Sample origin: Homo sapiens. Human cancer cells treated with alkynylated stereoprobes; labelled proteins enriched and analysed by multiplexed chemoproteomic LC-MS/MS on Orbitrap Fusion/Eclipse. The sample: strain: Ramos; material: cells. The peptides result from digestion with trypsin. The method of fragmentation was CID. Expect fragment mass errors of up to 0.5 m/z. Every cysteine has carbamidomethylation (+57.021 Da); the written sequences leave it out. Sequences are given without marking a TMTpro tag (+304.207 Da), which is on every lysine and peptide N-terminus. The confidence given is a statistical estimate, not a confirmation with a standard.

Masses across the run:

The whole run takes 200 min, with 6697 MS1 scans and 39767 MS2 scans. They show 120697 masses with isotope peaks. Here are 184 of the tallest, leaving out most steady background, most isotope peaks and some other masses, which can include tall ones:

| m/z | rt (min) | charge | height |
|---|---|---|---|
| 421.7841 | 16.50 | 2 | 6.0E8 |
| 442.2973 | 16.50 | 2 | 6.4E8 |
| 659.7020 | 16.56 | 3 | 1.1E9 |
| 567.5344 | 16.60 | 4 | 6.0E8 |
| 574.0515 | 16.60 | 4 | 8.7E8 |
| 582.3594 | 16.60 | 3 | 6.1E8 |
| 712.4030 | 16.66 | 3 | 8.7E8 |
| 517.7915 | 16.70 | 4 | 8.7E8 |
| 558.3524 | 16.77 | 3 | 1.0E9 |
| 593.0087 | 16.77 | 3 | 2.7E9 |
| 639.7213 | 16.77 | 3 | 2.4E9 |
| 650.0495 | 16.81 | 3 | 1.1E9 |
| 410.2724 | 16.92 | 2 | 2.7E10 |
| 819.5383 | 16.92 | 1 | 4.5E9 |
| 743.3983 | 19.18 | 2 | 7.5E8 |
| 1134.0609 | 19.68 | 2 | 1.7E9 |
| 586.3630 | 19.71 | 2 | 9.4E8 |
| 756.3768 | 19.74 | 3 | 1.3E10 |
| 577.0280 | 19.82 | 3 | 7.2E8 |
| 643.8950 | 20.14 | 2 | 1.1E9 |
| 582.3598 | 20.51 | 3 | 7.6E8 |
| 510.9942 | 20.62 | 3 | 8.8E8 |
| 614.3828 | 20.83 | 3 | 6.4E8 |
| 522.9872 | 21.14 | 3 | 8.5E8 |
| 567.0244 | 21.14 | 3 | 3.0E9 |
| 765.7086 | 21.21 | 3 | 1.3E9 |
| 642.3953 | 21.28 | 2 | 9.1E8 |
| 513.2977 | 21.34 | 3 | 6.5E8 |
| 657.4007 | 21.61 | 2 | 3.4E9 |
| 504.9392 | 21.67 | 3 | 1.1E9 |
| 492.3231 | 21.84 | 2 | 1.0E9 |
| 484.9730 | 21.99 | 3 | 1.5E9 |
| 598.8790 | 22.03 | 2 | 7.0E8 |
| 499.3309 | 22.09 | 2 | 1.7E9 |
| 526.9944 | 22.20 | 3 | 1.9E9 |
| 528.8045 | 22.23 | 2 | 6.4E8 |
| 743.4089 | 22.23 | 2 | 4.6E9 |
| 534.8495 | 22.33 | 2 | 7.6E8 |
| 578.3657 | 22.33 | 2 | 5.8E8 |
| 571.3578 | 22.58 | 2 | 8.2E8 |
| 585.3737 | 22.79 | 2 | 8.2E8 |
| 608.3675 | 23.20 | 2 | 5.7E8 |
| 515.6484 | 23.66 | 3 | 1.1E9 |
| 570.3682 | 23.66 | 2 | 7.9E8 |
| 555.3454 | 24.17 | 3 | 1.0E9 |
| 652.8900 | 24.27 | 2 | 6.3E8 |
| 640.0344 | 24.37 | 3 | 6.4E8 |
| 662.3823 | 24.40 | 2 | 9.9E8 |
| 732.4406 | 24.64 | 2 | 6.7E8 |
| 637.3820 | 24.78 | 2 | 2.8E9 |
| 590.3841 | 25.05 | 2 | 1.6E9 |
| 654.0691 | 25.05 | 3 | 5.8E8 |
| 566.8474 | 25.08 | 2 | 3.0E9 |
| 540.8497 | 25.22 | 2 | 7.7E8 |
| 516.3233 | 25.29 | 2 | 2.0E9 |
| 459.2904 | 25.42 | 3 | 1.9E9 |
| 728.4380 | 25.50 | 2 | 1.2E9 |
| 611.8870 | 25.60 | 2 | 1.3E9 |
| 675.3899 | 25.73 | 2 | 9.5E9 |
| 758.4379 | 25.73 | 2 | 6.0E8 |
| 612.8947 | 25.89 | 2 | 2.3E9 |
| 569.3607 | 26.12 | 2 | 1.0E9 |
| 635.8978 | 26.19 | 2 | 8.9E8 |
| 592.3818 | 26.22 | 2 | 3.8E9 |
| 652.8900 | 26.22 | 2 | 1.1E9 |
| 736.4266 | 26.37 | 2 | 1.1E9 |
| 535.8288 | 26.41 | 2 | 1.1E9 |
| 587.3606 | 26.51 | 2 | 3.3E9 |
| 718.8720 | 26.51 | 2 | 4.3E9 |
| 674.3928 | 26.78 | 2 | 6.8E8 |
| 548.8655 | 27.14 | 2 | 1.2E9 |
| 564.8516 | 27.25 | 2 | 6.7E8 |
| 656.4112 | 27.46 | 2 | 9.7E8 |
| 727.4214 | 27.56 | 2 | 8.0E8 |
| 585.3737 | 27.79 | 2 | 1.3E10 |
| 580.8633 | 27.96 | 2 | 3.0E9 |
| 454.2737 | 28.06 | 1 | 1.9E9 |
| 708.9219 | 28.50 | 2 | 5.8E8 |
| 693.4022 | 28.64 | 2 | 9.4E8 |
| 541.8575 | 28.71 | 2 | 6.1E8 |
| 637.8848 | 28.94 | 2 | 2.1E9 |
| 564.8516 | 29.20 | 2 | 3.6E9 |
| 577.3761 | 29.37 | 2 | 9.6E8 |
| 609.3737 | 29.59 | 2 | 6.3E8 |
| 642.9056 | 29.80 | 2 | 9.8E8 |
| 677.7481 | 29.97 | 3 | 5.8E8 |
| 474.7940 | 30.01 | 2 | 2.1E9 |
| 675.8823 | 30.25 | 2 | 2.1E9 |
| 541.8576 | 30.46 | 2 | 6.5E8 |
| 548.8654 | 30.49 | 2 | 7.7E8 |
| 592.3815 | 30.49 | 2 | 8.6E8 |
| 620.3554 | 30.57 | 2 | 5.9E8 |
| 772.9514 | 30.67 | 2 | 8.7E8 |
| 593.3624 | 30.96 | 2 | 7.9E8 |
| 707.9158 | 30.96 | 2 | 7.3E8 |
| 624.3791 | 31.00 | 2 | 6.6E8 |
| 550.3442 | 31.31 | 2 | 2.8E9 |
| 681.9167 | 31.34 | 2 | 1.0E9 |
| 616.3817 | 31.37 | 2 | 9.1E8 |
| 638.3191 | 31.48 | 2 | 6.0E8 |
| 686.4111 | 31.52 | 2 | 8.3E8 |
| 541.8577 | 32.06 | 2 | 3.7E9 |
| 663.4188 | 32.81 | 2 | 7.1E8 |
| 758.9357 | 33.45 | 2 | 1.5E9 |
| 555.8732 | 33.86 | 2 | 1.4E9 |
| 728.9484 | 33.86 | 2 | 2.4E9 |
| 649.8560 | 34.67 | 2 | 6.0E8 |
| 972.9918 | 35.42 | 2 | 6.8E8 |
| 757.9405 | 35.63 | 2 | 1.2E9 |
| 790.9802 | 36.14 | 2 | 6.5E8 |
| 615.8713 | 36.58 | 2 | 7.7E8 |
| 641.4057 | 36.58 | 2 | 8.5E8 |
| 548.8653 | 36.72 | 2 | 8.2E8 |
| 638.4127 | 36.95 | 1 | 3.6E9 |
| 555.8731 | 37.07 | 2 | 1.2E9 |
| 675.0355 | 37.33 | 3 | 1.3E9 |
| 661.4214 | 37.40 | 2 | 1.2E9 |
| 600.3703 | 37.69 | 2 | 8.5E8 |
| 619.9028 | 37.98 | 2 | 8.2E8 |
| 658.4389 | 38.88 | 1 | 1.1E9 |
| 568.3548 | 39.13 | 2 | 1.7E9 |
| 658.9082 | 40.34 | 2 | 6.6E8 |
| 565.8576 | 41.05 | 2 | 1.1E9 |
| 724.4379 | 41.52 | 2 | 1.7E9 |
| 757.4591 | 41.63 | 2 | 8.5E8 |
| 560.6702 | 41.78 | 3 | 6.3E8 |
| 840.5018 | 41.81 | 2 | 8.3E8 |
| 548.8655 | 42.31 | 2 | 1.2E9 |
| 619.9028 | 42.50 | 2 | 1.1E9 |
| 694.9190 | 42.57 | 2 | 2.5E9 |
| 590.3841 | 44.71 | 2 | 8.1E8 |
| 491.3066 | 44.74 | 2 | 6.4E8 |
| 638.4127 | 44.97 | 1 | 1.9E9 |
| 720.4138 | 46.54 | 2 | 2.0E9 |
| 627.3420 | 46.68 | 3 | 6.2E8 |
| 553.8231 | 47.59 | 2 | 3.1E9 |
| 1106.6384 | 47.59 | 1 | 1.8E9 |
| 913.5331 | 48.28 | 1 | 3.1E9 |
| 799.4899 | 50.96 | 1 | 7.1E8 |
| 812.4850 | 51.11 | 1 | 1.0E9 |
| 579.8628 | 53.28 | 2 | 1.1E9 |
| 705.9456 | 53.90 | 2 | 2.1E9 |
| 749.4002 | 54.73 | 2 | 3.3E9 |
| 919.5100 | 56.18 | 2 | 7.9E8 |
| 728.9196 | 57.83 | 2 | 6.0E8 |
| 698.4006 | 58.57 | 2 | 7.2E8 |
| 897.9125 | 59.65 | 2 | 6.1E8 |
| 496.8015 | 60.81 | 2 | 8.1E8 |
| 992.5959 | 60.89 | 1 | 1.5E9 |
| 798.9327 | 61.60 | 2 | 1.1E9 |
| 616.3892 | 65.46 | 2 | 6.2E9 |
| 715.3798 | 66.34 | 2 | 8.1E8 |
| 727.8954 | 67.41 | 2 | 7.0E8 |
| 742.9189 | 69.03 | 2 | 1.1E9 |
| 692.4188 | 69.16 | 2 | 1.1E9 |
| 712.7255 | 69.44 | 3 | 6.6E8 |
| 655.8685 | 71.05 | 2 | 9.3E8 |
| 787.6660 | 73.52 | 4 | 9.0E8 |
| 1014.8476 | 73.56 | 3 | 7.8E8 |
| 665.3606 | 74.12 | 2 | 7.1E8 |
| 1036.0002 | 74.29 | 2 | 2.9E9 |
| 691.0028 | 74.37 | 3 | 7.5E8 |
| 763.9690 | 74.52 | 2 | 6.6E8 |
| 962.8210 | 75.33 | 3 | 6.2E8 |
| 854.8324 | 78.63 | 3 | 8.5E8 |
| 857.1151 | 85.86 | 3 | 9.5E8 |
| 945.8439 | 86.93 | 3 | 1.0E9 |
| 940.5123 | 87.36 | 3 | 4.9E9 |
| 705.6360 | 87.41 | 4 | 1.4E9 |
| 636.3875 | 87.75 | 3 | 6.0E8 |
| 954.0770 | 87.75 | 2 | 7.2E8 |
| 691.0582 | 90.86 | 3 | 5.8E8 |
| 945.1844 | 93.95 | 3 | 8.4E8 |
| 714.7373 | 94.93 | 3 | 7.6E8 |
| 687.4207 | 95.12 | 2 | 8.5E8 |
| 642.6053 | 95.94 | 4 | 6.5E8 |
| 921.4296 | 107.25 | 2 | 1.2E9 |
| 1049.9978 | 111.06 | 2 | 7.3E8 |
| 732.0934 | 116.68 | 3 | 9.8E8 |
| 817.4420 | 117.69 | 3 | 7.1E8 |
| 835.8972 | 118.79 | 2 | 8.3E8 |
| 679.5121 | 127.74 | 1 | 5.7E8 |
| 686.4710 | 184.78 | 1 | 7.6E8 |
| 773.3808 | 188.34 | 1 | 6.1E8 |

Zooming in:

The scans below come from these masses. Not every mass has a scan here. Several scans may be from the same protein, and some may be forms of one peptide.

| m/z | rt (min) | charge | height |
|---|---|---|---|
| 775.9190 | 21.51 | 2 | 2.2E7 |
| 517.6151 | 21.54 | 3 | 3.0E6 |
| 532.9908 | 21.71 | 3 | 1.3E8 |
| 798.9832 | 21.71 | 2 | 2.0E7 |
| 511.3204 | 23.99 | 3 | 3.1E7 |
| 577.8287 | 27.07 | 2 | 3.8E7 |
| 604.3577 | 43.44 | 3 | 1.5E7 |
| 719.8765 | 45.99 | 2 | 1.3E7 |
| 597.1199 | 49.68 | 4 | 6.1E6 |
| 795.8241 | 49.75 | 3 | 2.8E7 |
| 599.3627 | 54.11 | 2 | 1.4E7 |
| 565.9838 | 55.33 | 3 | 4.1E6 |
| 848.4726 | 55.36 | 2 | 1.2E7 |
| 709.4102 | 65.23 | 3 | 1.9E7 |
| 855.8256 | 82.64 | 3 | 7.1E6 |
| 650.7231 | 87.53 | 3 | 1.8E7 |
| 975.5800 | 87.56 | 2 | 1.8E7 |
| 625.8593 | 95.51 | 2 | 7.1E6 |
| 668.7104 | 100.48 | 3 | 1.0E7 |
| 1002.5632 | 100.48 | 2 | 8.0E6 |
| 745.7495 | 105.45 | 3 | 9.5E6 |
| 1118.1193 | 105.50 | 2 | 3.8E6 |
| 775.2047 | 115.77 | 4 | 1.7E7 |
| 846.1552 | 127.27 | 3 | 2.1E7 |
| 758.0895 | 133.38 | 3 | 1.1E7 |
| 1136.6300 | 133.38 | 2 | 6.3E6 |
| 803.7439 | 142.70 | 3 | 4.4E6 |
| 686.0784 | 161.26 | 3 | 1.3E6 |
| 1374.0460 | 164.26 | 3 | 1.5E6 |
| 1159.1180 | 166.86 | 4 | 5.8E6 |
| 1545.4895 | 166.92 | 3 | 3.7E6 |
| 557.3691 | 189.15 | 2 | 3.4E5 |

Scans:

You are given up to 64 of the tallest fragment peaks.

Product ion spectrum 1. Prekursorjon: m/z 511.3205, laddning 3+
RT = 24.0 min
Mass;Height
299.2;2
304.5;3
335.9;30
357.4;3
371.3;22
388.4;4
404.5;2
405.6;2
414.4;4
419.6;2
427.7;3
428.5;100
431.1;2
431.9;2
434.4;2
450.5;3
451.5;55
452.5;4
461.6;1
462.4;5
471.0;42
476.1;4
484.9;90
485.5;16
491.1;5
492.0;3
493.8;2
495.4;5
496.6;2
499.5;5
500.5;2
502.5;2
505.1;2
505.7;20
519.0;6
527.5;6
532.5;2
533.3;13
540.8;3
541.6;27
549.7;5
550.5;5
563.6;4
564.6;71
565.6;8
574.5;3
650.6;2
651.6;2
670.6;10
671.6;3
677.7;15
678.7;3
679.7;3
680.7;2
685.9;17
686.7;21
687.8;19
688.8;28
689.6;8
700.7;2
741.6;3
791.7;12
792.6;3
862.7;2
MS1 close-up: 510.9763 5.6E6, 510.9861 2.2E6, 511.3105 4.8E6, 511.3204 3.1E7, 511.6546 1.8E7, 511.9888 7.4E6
Proposed peptides:
  VEHANIIK (99%)
From: PAS domain-containing serine/threonine-protein kinase (PASK, Q96RG2)
Marked peaks:
y1: 451.5
y2: 564.6
y3: 677.7
y4: 791.7
y5: 862.7
b1: 404.5
b3: 670.6
b3^2+: 335.9
b4: 741.6
b4^2+: 371.3
b5^2+: 428.5
b6^2+: 484.9
b7^2+: 541.6
parent-18^3+: 505.7
y1 13C: 452.5
y2 13C: 565.6
b3 13C: 671.6
y3 13C: 678.7
y4 13C: 792.6

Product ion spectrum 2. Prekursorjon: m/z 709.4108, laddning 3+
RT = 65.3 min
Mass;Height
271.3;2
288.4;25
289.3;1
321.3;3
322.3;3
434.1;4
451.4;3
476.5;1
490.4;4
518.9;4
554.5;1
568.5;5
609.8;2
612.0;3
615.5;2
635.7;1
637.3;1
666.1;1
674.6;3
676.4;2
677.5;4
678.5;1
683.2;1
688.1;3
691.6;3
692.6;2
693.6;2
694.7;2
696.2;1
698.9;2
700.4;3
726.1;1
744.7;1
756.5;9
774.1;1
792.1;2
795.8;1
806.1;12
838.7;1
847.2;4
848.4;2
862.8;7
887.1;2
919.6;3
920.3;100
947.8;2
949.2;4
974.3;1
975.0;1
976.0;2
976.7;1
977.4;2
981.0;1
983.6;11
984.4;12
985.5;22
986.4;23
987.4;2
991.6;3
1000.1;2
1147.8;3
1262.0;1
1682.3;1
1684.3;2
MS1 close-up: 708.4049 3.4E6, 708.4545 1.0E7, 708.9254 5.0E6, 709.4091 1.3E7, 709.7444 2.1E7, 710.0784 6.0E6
Proposed peptides:
  EKLGVSCEVIDLR (99%)
From: 2-oxoisovalerate dehydrogenase subunit beta, mitochondrial (BCKDHB, P21953)
Marked peaks:
y2: 288.4
y5: 615.5
y8: 991.6
y10: 1147.8
y12^2+: 847.2
b3^2+: 490.4
b4^2+: 518.9
b5^2+: 568.5
b6^2+: 612.0
b8^2+: 756.5
b9^2+: 806.1
b10^2+: 862.8
b11^2+: 920.3

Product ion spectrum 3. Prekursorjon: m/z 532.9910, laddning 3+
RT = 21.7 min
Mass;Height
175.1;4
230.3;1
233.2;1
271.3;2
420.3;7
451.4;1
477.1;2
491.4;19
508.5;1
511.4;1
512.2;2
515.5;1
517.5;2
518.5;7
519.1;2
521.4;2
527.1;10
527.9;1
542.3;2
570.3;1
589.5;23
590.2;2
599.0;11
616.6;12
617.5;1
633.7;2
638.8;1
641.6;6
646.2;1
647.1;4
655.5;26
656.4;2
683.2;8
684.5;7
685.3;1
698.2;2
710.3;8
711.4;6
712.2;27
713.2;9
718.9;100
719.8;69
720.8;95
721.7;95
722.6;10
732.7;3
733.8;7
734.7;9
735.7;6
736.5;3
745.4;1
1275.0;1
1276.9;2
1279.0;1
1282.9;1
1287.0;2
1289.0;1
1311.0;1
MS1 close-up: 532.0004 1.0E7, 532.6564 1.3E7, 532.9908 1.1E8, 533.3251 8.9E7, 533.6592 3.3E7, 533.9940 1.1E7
Proposed peptides:
  DKETGGILR (99%)
From: Structural maintenance of chromosomes protein 2 (SMC2, O95347)
Marked peaks:
y1: 175.1
y6: 616.6
y7: 745.4
y8^2+: 589.5
b1: 420.3
b3^2+: 491.4
b6^2+: 599.0
b7^2+: 655.5
b8^2+: 712.2
parent-18^3+: 527.1
y6 13C: 617.5

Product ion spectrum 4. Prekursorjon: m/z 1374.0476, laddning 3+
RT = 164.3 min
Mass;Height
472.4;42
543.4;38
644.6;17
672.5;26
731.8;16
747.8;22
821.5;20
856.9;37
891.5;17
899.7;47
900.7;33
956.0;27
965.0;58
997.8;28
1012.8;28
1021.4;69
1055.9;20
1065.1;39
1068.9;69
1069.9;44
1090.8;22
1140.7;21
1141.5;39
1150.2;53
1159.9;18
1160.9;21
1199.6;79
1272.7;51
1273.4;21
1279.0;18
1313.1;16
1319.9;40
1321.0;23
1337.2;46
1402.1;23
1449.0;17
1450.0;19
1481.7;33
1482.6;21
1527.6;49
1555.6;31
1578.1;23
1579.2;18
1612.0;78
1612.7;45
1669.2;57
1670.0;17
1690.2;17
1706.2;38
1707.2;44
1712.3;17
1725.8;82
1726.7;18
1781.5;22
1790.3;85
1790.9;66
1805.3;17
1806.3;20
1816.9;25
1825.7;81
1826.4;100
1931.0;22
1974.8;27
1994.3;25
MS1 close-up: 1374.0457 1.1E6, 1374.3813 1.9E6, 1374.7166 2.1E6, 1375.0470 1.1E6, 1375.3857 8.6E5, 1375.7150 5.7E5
Proposed peptides:
  LLISHEAPLTGGFASEISSTVQEECFLNLEAPISR (99%)
From: 2-oxoisovalerate dehydrogenase subunit beta, mitochondrial (BCKDHB, P21953)
Marked peaks:
y4: 472.4
y5: 543.4
y6: 672.5
y8: 899.7
y9: 1012.8
y10: 1159.9
y11: 1319.9
y12: 1449.0
y13: 1578.1
y14: 1706.2
y15: 1805.3
b3: 644.6
b4: 731.8
b6: 997.8
b7: 1068.9
b9: 1279.0
b12^2+: 747.8
b13^2+: 821.5
b14: 1712.3
b14^2+: 856.9
b16^2+: 965.0
b17^2+: 1021.4
b18^2+: 1065.1
b22^2+: 1272.7
b25^2+: 1481.7
b18-18^2+: 1055.9
b21-18^2+: 1199.6
y8 13C: 900.7
b7 13C: 1069.9
y11 13C: 1321.0
y12 13C: 1450.0
y13 13C: 1579.2
y14 13C: 1707.2
y15 13C: 1806.3

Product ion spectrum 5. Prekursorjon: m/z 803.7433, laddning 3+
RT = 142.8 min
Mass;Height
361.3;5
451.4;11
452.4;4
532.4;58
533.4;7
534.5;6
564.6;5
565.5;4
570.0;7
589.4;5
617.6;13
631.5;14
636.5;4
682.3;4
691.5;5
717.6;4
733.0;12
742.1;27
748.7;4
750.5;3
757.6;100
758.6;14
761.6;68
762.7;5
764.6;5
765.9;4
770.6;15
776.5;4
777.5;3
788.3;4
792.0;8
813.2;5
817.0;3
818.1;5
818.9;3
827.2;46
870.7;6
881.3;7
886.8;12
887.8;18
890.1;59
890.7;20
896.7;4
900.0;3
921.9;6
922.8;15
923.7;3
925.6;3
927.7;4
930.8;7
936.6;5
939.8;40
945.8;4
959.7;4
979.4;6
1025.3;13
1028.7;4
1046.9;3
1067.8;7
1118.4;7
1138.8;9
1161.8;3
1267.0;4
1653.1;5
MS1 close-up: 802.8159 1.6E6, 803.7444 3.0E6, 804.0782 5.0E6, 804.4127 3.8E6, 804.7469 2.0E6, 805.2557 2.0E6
Proposed peptides:
  GVGVFGDMAQDTGIPADIWR (99%)
From: Methionine--tRNA ligase, cytoplasmic (MARS1, P56192)
Marked peaks:
y2: 361.3
y4: 589.4
y6: 757.6
y7: 870.7
y8: 927.7
y9: 1028.7
y11^2+: 636.5
b4: 617.6
b5: 764.6
b7: 936.6
b8: 1067.8
b9: 1138.8
b10: 1267.0
b11^2+: 691.5
b12^2+: 742.1
b13^2+: 770.6
b14: 1653.1
b14^2+: 827.2
b19^2+: 1118.4
b12-18^2+: 733.0
b13-18^2+: 761.6
b14-18^2+: 818.1
b17-18^2+: 959.7
y6 13C: 758.6

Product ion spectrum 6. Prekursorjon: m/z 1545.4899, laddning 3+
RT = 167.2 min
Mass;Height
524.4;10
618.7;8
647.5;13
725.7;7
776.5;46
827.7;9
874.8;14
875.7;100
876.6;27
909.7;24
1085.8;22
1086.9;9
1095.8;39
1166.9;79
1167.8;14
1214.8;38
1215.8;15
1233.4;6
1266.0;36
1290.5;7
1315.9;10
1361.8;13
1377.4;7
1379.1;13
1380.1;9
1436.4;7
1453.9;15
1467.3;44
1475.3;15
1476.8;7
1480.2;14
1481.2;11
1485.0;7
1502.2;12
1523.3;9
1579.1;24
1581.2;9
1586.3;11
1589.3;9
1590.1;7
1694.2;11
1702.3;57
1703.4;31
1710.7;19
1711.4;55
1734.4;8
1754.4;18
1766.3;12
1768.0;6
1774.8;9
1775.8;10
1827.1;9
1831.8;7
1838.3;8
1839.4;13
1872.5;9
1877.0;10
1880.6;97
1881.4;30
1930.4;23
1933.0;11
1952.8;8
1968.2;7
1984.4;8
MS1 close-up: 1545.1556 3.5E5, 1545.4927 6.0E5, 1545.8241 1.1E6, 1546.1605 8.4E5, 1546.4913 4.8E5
Proposed peptides:
  AAAEEVPIEPYNIPLSQAEVIQEGSDVTLVAWGTQVHVIR via the M+1 peak (85%)
From: 2-oxoisovalerate dehydrogenase subunit beta, mitochondrial (BCKDHB, P21953)
Marked peaks:
y4: 524.4
y8: 909.7
y9: 1095.8
y10: 1166.9
y11: 1266.0
y12: 1379.1
y13: 1480.2
y14: 1579.1
y15: 1694.2
y17: 1838.3
y25^2+: 1361.8
y27^2+: 1467.3
y31^2+: 1710.7
y33^2+: 1831.8
b4: 647.5
b5: 776.5
b6: 875.7
b8: 1085.8
b9: 1214.8
y32-18^2+: 1766.3
b6 13C: 876.6
b8 13C: 1086.9
y10 13C: 1167.8
b9 13C: 1215.8
y12 13C: 1380.1
y13 13C: 1481.2

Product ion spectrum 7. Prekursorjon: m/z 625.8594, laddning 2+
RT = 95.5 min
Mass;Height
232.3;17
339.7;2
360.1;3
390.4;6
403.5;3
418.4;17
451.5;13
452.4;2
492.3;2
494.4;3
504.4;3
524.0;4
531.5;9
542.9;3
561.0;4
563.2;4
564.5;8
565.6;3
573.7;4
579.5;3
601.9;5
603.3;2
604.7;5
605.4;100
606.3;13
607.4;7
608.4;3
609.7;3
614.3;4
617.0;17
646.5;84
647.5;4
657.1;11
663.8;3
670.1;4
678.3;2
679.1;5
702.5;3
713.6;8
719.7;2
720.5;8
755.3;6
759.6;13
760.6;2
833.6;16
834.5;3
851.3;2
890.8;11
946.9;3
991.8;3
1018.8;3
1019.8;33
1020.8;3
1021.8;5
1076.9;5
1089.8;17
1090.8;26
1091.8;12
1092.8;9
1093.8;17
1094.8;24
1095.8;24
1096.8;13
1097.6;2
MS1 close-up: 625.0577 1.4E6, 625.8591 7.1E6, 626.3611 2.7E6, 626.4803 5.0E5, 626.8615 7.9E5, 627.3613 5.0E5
Proposed peptides:
  ILDLMEGR (99%)
From: POC1 centriolar protein homolog A (POC1A, Q8NBT0)
Marked peaks:
y2: 232.3
y4: 492.3
y5: 605.4
y6: 720.5
y7: 833.6
b1: 418.4
b2: 531.5
b3: 646.5
b4: 759.6
b5: 890.8
b6: 1019.8
a1: 390.4
parent-18^2+: 617.0
y5 13C: 606.3
b3 13C: 647.5
b4 13C: 760.6
y7 13C: 834.5
b6 13C: 1020.8

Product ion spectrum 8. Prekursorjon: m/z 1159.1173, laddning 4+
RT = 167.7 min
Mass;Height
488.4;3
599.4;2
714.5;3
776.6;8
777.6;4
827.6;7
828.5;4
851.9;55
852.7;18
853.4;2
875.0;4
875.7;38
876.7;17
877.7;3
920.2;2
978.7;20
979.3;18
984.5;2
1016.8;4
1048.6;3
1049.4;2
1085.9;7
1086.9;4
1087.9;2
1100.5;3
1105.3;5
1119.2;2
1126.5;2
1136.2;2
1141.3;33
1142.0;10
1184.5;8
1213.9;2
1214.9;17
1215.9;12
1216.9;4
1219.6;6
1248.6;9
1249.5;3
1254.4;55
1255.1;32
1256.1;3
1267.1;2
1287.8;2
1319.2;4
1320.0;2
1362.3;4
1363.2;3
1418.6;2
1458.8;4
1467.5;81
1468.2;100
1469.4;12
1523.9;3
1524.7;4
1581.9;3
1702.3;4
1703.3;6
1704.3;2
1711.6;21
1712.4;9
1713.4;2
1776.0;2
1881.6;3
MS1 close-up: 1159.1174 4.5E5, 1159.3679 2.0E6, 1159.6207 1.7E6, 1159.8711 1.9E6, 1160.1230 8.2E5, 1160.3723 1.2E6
Proposed peptides:
  AAAEEVPIEPYNIPLSQAEVIQEGSDVTLVAWGTQVHVIR (60%)
From: 2-oxoisovalerate dehydrogenase subunit beta, mitochondrial (BCKDHB, P21953), if the peptide is right
Marked peaks:
y7: 852.7
y23^2+: 1254.4
y27^3+: 978.7
b5: 776.6
b6: 875.7
b8: 1085.9
b9: 1214.9
b13^2+: 851.9
b5 13C: 777.6
b6 13C: 876.7
b8 13C: 1086.9
b9 13C: 1215.9

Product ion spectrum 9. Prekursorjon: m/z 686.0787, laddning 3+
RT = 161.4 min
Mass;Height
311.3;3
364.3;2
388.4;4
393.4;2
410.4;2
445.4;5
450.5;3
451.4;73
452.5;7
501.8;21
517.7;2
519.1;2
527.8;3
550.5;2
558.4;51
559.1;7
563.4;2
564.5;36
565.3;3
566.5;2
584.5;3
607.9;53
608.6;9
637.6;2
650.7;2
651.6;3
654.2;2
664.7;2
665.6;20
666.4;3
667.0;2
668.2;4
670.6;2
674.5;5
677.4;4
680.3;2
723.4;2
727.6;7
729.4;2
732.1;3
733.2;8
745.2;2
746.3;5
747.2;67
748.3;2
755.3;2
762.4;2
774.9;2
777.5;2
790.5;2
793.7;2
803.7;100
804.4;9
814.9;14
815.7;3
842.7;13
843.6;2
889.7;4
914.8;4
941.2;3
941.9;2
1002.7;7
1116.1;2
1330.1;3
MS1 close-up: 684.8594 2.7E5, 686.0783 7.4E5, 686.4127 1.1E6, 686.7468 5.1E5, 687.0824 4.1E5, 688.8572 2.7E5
Proposed peptides:
  EDLQVLIVDYLK (99%)
From: Midasin (MDN1, Q9NU22)
Marked peaks:
y1: 451.4
y2: 564.5
y3: 727.6
y4: 842.7
y6^2+: 527.8
y7^2+: 584.5
b4: 790.5
b5: 889.7
b6: 1002.7
b6^2+: 501.8
b7^2+: 558.4
b8^2+: 607.9
b9^2+: 665.6
b10^2+: 747.2
b11^2+: 803.7
y1 13C: 452.5
y4 13C: 843.6

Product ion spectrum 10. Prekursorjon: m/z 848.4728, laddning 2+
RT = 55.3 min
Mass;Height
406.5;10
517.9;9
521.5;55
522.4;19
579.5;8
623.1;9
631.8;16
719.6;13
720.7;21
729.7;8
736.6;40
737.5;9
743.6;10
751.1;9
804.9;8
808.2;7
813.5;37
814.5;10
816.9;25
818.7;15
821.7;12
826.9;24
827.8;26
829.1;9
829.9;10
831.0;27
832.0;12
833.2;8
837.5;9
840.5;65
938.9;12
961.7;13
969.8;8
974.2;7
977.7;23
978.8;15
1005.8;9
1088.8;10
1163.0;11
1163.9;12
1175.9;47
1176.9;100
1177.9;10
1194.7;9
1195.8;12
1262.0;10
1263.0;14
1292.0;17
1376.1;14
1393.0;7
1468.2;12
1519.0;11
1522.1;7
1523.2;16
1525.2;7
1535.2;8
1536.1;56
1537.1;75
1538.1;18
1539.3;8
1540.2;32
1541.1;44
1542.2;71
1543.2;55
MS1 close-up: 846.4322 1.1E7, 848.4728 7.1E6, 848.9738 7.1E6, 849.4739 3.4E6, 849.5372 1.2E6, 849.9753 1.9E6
Proposed peptides:
  TDSQLQGQVLFR (99%)
From: Midasin (MDN1, Q9NU22)
Marked peaks:
y6: 719.6
y9: 1088.8
y10: 1175.9
b1: 406.5
b2: 521.5
b4: 736.6
b6: 977.7
b9: 1262.0
b11: 1522.1
a5: 821.7
b2 13C: 522.4
b4 13C: 737.5
b6 13C: 978.8

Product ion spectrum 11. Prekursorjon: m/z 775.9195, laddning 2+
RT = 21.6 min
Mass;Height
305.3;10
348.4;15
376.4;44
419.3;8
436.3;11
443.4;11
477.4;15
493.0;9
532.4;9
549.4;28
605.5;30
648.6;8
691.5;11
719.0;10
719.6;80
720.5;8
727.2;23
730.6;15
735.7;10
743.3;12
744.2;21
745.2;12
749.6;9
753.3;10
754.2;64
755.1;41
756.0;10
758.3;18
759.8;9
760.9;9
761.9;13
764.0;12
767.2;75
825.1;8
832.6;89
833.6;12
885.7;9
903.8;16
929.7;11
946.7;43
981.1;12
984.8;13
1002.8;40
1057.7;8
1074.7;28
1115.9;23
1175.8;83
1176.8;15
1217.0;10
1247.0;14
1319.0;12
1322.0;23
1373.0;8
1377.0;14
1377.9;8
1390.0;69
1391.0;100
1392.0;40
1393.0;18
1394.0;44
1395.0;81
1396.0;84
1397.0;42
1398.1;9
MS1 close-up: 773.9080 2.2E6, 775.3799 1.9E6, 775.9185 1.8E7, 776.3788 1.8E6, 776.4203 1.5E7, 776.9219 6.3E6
Proposed peptides:
  ATQNPSVLTCR (99%)
From: E3 ubiquitin-protein ligase MSL2 (MSL2, Q9HCI7)
Marked peaks:
y3: 436.3
y4: 549.4
y5: 648.6
y6: 735.7
y7: 832.6
y8: 946.7
y9: 1074.7
y10: 1175.8
b1: 376.4
b2: 477.4
b3: 605.5
b4: 719.6
b6: 903.8
b7: 1002.8
b8: 1115.9
b9: 1217.0
b10: 1377.0
y3-17: 419.3
y4-17: 532.4
y9-17: 1057.7
b6-18: 885.7
b7-18: 984.8
a1: 348.4
parent-18^2+: 767.2
b4 13C: 720.5
y7 13C: 833.6
y10 13C: 1176.8
b10 13C: 1377.9

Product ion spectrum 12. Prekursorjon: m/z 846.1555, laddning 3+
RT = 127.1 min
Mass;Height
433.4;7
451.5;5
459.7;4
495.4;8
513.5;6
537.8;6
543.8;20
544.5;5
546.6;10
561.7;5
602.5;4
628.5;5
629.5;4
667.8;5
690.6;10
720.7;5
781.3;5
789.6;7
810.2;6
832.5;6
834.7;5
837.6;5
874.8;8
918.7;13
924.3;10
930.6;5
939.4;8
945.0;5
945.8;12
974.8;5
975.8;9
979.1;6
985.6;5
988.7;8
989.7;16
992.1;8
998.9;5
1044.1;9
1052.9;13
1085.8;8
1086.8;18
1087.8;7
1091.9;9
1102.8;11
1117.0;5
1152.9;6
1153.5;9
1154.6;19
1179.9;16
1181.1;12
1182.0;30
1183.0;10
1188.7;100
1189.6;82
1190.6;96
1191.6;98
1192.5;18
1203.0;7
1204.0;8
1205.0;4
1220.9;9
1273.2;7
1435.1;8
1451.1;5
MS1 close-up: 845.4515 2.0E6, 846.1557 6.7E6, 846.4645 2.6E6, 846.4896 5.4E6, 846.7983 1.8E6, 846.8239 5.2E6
Proposed peptides:
  QQEVEAITLELEELKR (99%)
From: Structural maintenance of chromosomes protein 2 (SMC2, O95347)
Marked peaks:
y3: 720.7
y6: 1091.9
y6^2+: 546.6
y7: 1220.9
y8^2+: 667.8
y9: 1435.1
y11^2+: 810.2
y12^2+: 874.8
y13^2+: 924.3
y14^2+: 988.7
y15^2+: 1052.9
b1: 433.4
b3: 690.6
b4: 789.6
b5: 918.7
b6: 989.7
b6^2+: 495.4
b7: 1102.8
b8^2+: 602.5
b15^2+: 1182.0
b7-17: 1085.8

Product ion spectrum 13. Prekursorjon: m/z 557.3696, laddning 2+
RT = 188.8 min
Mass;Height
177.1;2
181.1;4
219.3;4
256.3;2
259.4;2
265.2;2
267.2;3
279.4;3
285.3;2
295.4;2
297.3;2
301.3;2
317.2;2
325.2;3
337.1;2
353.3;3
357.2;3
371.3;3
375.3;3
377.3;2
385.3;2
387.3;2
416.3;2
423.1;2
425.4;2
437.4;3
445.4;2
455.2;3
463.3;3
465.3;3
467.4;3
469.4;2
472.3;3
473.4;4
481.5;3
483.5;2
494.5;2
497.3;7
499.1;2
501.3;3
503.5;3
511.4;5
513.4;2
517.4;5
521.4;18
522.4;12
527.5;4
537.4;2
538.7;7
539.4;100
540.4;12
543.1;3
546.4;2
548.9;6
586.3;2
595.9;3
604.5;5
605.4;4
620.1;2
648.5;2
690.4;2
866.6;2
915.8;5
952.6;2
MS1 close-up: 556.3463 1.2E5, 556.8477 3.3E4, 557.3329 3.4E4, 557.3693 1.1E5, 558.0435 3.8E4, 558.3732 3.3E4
Proposed peptides: not identified

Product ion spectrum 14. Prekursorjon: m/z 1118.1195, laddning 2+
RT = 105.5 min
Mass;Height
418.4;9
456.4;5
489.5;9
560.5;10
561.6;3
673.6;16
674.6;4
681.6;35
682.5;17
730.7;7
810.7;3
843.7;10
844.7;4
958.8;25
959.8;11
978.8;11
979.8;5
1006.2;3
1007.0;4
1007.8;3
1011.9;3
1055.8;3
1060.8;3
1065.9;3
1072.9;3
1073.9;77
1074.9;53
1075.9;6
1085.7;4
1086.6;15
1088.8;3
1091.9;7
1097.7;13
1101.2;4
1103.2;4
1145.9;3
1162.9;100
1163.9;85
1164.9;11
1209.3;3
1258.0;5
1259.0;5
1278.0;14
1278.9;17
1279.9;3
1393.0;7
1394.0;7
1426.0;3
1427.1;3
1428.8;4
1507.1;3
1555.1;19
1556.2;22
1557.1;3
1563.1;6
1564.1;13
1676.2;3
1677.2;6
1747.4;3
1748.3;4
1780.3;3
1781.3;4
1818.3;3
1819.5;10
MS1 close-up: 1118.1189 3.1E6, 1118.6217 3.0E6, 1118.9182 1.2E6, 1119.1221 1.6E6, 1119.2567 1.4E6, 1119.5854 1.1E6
Proposed peptides:
  LAALGLDDPSPAEPGAPALR (99%)
From: RNA-binding E3 ubiquitin-protein ligase MEX3C (MEX3C, Q5U5Q3)
Marked peaks:
y4: 456.4
y7: 681.6
y8: 810.7
y10: 978.8
y11: 1065.9
y12: 1162.9
y13: 1278.0
y14: 1393.0
y16: 1563.1
y17: 1676.2
b1: 418.4
b2: 489.5
b3: 560.5
b4: 673.6
b5: 730.7
b6: 843.7
b7: 958.8
b8: 1073.9
b10: 1258.0
b12: 1426.0
b13: 1555.1
b16: 1780.3
y12-17: 1145.9
b8-18: 1055.8
b3 13C: 561.6
b4 13C: 674.6
y7 13C: 682.5
b6 13C: 844.7
b7 13C: 959.8
y10 13C: 979.8
b8 13C: 1074.9
y12 13C: 1163.9
y14 13C: 1394.0
b12 13C: 1427.1
b13 13C: 1556.2

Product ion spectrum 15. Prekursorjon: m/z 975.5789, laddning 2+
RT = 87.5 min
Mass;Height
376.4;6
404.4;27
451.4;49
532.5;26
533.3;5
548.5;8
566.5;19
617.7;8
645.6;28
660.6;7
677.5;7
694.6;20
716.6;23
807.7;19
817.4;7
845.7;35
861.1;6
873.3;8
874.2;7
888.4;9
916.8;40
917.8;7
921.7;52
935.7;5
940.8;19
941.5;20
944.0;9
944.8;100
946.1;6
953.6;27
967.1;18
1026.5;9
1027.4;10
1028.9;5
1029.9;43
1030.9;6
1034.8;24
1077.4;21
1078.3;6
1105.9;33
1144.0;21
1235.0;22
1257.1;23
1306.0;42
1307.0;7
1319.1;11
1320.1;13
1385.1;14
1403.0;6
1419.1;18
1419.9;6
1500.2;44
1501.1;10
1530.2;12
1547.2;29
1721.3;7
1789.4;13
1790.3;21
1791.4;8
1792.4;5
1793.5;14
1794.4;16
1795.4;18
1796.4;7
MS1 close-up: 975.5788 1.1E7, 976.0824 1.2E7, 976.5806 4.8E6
Proposed peptides:
  VQIAEAINLQDK (99%)
From: GTPase-activating protein and VPS9 domain-containing protein 1 (GAPVD1, Q14C86)
Marked peaks:
y1: 451.4
y2: 566.5
y3: 694.6
y4: 807.7
y5: 921.7
y6: 1034.8
y7: 1105.9
y8: 1235.0
y9: 1306.0
y10: 1419.1
y11: 1547.2
b1: 404.4
b2: 532.5
b3: 645.6
b4: 716.6
b5: 845.7
b6: 916.8
b7: 1029.9
b8: 1144.0
b9: 1257.1
b10: 1385.1
b11: 1500.2
y2-18: 548.5
y3-17: 677.5
a1: 376.4
a3: 617.7
parent-18^2+: 967.1
b2 13C: 533.3
b6 13C: 917.8
b7 13C: 1030.9
y9 13C: 1307.0
y10 13C: 1419.9
b11 13C: 1501.1

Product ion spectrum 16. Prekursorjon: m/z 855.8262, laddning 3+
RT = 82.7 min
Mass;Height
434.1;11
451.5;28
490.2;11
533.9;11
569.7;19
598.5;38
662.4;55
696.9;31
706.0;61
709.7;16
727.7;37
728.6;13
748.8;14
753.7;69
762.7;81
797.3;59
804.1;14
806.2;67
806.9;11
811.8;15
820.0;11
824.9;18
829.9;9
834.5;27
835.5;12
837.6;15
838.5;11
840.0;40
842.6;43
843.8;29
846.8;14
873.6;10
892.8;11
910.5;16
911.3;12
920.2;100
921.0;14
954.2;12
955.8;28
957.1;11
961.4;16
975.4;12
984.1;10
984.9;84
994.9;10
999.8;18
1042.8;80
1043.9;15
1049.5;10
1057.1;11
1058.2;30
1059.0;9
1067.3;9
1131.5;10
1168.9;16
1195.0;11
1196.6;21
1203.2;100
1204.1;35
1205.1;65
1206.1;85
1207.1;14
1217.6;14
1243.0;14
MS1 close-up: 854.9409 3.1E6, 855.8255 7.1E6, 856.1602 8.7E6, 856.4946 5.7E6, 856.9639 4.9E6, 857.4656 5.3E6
Proposed peptides:
  EKLSAGESISLDEFK (99%)
From: Calcium uptake protein 2, mitochondrial (MICU2, Q8IYU8)
Marked peaks:
y1: 451.5
y2: 598.5
y3: 727.7
y4: 842.6
y5: 955.8
y6: 1042.8
y8: 1243.0
b2^2+: 434.1
b6: 1195.0
b7^2+: 662.4
b9^2+: 762.7
b10^2+: 806.2
b12^2+: 920.2
b13^2+: 984.9
b14^2+: 1058.2
b9-18^2+: 753.7
b10-18^2+: 797.3
b5^2+ or y7-18^2+: 569.7
y3 13C: 728.6
y4 13C: 843.8
y6 13C: 1043.9

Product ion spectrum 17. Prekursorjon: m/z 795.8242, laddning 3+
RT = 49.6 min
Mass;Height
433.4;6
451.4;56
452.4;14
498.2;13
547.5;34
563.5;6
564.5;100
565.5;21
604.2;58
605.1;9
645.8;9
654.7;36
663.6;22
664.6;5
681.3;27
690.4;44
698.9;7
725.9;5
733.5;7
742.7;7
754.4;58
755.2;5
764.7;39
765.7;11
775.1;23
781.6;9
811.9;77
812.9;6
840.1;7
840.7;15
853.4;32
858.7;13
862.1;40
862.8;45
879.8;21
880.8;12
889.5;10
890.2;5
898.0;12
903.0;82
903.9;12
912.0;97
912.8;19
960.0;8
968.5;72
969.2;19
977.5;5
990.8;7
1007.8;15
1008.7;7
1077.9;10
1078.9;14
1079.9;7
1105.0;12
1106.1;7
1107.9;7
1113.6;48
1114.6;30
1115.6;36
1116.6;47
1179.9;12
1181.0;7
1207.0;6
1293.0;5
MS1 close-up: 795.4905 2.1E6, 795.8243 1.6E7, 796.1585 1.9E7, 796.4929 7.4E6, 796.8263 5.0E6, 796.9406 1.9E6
Proposed peptides:
  QKEVITAQDTVIK (99%)
From: Structural maintenance of chromosomes protein 2 (SMC2, O95347)
Marked peaks:
y1: 451.4
y2: 564.5
y3: 663.6
y4: 764.7
y5: 879.8
y6: 1007.8
y8: 1179.9
y9: 1293.0
b3^2+: 498.2
b5: 1207.0
b5^2+: 604.2
b6^2+: 654.7
b7^2+: 690.4
b8^2+: 754.4
b9^2+: 811.9
b10^2+: 862.1
b11^2+: 912.0
b12^2+: 968.5
y6-17: 990.8
b7-18^2+: 681.3
b4^2+ or y2-17: 547.5
y1 13C: 452.4
y2 13C: 565.5
y3 13C: 664.6
y4 13C: 765.7
y5 13C: 880.8
y6 13C: 1008.7
y8 13C: 1181.0

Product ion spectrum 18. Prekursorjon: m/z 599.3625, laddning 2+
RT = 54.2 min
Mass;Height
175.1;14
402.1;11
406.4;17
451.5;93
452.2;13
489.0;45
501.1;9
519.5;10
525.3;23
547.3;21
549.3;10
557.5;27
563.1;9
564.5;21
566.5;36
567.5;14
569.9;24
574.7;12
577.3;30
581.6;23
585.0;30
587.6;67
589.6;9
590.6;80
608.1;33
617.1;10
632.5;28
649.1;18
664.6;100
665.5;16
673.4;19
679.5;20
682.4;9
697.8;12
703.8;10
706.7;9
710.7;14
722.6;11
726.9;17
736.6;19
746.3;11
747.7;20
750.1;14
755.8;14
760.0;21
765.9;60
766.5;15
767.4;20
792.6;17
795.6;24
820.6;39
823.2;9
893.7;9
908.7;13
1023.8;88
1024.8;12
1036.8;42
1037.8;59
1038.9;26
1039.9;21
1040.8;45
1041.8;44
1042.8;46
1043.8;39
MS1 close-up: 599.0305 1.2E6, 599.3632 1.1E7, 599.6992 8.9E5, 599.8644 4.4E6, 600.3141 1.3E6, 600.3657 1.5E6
Proposed peptides:
  TIIYLDR (99%)
From: Midasin (MDN1, Q9NU22)
Marked peaks:
y1: 175.1
y4: 566.5
y5: 679.5
y6: 792.6
b1: 406.4
b2: 519.5
b3: 632.5
b4: 795.6
b5: 908.7
b6: 1023.8
parent-18^2+: 590.6
y4 13C: 567.5
b6 13C: 1024.8

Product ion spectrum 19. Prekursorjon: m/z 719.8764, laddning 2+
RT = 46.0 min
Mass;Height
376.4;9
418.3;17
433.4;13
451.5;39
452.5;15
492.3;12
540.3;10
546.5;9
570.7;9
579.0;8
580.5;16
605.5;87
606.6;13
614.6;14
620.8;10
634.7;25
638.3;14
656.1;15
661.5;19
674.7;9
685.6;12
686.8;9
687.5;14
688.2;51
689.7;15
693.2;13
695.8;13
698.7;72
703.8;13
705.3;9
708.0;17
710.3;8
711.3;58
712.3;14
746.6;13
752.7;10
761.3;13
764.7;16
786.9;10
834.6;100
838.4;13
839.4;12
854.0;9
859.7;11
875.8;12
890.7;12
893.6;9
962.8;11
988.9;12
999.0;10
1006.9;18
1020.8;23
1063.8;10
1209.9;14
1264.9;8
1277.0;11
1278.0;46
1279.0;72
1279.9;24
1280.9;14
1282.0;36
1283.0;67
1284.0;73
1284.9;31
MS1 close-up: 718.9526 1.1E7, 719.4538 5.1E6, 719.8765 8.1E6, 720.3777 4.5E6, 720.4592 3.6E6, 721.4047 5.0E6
Proposed peptides:
  ATNQDWMLR (90%)
From: Midasin (MDN1, Q9NU22)
Marked peaks:
y4: 605.5
y7: 962.8
y8: 1063.8
b1: 376.4
b5: 834.6
b6: 1020.8
b8: 1264.9
parent-18^2+: 711.3
y4 13C: 606.6

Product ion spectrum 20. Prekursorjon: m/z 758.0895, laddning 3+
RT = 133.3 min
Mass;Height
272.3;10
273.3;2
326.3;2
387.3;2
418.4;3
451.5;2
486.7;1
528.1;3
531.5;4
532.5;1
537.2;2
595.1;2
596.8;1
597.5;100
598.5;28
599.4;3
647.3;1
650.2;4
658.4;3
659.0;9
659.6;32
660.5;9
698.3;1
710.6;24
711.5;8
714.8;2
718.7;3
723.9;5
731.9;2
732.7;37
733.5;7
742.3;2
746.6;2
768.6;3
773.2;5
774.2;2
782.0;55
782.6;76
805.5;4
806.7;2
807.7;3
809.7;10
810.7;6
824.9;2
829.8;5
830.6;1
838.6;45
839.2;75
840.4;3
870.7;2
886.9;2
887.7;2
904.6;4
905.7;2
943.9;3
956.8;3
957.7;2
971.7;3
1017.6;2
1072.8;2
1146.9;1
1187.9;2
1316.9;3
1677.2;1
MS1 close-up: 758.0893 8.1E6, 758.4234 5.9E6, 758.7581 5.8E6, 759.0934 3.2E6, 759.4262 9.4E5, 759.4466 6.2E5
Proposed peptides:
  ILQPNTTDEFVIPLDPR (99%)
From: Midasin (MDN1, Q9NU22)
Marked peaks:
y2: 272.3
y3: 387.3
y5: 597.5
y6: 710.6
y7: 809.7
y8: 956.8
y14^2+: 807.7
b1: 418.4
b2: 531.5
b3: 659.6
b5: 870.7
b6: 971.7
b7: 1072.8
b9: 1316.9
b9^2+: 659.0
b10^2+: 732.7
b11^2+: 782.0
b12^2+: 838.6
b14^2+: 943.9
b9-18^2+: 650.2
b11-18^2+: 773.2
b12-18^2+: 829.8
b2 13C: 532.5
y5 13C: 598.5
b3 13C: 660.5
y6 13C: 711.5
y7 13C: 810.7
y8 13C: 957.7

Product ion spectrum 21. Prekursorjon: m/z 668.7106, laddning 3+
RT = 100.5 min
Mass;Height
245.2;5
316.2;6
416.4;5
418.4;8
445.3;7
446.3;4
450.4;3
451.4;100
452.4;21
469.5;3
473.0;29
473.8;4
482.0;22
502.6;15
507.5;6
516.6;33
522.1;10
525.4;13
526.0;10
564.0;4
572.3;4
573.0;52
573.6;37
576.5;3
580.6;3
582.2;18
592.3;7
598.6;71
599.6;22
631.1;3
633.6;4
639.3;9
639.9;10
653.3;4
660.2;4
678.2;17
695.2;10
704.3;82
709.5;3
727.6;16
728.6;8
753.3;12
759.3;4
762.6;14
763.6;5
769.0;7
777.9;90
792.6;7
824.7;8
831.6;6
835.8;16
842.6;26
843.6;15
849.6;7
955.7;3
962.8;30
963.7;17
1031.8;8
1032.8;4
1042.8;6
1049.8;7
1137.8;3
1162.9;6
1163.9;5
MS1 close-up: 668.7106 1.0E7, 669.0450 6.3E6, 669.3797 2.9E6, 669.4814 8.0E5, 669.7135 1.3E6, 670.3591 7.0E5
Against scan 16, the neutral mass is about 561.35 Da lighter. Recurring here: that scan's y1, y2, y3, y4, y5 and y6. Shifted by that mass, divided by the ion's charge: scan 16's b6 to 633.6 (b4 here), b9^2+ to 482.0 (b7^2+ here), b10^2+ to 525.4 (b8^2+ here), b12^2+ to 639.3 (b10^2+ here), b13^2+ to 704.3 (b11^2+ here).
Proposed peptides:
  LSAGESISLDEFK (99%)
From: Calcium uptake protein 2, mitochondrial (MICU2, Q8IYU8)
Marked peaks:
y1: 451.4
y2: 598.6
y3: 727.6
y4: 842.6
y5: 955.7
y6: 1042.8
y6^2+: 522.1
b1: 418.4
b3: 576.5
b4: 633.6
b5: 762.6
b6: 849.6
b7: 962.8
b7^2+: 482.0
b8: 1049.8
b8^2+: 525.4
b9: 1162.9
b9^2+: 582.2
b10^2+: 639.3
b11^2+: 704.3
y2-18: 580.6
y3-18: 709.5
y4-18: 824.7
y7-18: 1137.8
b6-18: 831.6
b6-18^2+: 416.4
b7-18^2+: 473.0
b8-18^2+: 516.6
b9-18^2+: 573.0
b11-18^2+: 695.2
y1 13C: 452.4
y2 13C: 599.6
y3 13C: 728.6
b5 13C: 763.6
y4 13C: 843.6
b7 13C: 963.7
b9 13C: 1163.9

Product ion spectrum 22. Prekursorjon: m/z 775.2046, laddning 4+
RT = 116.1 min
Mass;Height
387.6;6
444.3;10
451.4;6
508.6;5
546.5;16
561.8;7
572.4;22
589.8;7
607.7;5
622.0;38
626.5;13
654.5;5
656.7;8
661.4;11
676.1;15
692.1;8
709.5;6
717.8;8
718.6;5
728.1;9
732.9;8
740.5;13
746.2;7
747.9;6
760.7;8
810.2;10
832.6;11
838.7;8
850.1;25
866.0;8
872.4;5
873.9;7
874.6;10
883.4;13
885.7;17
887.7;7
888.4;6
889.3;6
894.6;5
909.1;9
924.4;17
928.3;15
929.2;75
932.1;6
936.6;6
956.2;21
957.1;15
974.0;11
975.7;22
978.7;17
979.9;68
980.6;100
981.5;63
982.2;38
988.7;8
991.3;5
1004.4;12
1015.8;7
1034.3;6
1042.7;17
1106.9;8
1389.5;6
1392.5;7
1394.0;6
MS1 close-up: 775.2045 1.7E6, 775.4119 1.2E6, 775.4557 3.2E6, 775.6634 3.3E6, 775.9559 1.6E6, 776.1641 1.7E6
Compared with scan 12, the neutral mass is about 561.34 Da heavier. Recurring here: that scan's y6^2+, y11^2+, y13^2+ and y14^2+.
Proposed peptides:
  EKQQEVEAITLELEELKR (99%)
From: Structural maintenance of chromosomes protein 2 (SMC2, O95347)
Marked peaks:
y5: 978.7
y6^2+: 546.5
y9^2+: 717.8
y11^2+: 810.2
y13^2+: 924.4
y14^2+: 988.7
b4^2+: 561.8
b5^2+: 626.5
b6^2+: 676.1
b7^2+: 740.5
b9^2+: 832.6
b12^2+: 1004.4
a2: 838.7

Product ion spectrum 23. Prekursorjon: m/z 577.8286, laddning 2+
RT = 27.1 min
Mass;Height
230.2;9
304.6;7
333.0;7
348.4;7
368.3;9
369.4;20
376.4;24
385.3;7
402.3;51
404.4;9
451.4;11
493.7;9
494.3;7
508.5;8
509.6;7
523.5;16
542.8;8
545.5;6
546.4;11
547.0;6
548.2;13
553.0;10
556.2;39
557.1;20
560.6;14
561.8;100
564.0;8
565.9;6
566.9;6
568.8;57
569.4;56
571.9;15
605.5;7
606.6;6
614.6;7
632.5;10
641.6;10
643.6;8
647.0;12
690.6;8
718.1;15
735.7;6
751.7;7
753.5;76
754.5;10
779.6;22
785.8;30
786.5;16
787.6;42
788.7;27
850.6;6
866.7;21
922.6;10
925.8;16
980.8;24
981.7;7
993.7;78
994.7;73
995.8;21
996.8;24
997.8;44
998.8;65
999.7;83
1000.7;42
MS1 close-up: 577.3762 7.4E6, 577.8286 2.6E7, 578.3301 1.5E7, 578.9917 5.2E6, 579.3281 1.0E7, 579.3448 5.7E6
Proposed peptides:
  AFTEINR (95%)
From: E3 ubiquitin-protein ligase MSL2 (MSL2, Q9HCI7)
Marked peaks:
y3: 402.3
y5: 632.5
y6: 779.6
b1: 376.4
b2: 523.5
b4: 753.5
b5: 866.7
b6: 980.8
y3-17: 385.3
b4-18: 735.7
a1: 348.4
parent-18^2+: 568.8
b4 13C: 754.5
b6 13C: 981.7

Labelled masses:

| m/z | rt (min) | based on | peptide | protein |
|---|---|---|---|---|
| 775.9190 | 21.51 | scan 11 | ATQNPSVLTCR | MSL2 |
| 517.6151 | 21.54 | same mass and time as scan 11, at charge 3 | ATQNPSVLTCR | MSL2 |
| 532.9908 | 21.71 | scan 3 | DKETGGILR | SMC2 |
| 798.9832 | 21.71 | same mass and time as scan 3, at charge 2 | DKETGGILR | SMC2 |
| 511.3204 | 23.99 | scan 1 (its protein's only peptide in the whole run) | VEHANIIK | PASK (rests on one peptide) |
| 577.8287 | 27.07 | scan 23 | AFTEINR | MSL2 |
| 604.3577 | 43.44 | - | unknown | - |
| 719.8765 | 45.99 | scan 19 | ATNQDWMLR | MDN1 |
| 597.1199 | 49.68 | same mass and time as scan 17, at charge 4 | QKEVITAQDTVIK | SMC2 |
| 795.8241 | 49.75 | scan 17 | QKEVITAQDTVIK | SMC2 |
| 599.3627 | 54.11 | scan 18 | TIIYLDR | MDN1 |
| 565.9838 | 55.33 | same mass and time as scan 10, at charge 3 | TDSQLQGQVLFR | MDN1 |
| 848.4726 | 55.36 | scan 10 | TDSQLQGQVLFR | MDN1 |
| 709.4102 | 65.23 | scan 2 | EKLGVSCEVIDLR | BCKDHB |
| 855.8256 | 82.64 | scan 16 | EKLSAGESISLDEFK | MICU2 |
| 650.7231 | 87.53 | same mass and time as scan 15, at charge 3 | VQIAEAINLQDK | GAPVD1 |
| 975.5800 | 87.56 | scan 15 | VQIAEAINLQDK | GAPVD1 |
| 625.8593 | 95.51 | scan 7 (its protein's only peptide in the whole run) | ILDLMEGR | POC1A (rests on one peptide) |
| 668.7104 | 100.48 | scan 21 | LSAGESISLDEFK | MICU2 |
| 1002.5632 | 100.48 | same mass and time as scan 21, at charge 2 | LSAGESISLDEFK | MICU2 |
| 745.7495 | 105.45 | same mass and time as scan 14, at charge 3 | LAALGLDDPSPAEPGAPALR | MEX3C |
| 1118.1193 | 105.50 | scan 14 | LAALGLDDPSPAEPGAPALR | MEX3C |
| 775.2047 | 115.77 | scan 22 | EKQQEVEAITLELEELKR | SMC2 |
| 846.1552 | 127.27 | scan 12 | QQEVEAITLELEELKR | SMC2 |
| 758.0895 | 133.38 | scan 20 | ILQPNTTDEFVIPLDPR | MDN1 |
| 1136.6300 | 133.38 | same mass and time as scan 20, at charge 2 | ILQPNTTDEFVIPLDPR | MDN1 |
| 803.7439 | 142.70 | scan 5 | GVGVFGDMAQDTGIPADIWR | MARS1 |
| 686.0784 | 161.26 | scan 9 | EDLQVLIVDYLK | MDN1 |
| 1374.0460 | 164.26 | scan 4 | LLISHEAPLTGGFASEISSTVQEECFLNLEAPISR | BCKDHB |
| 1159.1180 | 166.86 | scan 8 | AAAEEVPIEPYNIPLSQAEVIQEGSDVTLVAWGTQVHVIR (uncertain) | BCKDHB, if the peptide is right |
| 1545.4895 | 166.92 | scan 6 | AAAEEVPIEPYNIPLSQAEVIQEGSDVTLVAWGTQVHVIR via the M+1 peak | BCKDHB |
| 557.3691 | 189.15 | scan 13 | unknown | - |

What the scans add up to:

- Scans 2, 4 and 6: 3 peptides of 2-oxoisovalerate dehydrogenase subunit beta, mitochondrial (BCKDHB, P21953). These scans cover residues 246-285, 293-305 and 325-359 of its 392 residues. Scan 8 may belong here too.
- Scans 3, 12, 17 and 22: 4 peptides of Structural maintenance of chromosomes protein 2 (SMC2, O95347). These scans cover residues 289-297, 814-831 and 878-890 of its 1197 residues.
- Scans 9, 10, 18, 19 and 20: 5 peptides of Midasin (MDN1, Q9NU22). These scans cover residues 914-925, 2527-2535, 2582-2598, 2634-2640 and 3130-3141 of its 5596 residues.
- Scans 11 and 23: 2 peptides of E3 ubiquitin-protein ligase MSL2 (MSL2, Q9HCI7). These scans cover residues 27-33 and 467-477 of its 577 residues.
- Scans 16 and 21: 2 peptides of Calcium uptake protein 2, mitochondrial (MICU2, Q8IYU8). These scans cover residues 305-319 of its 434 residues.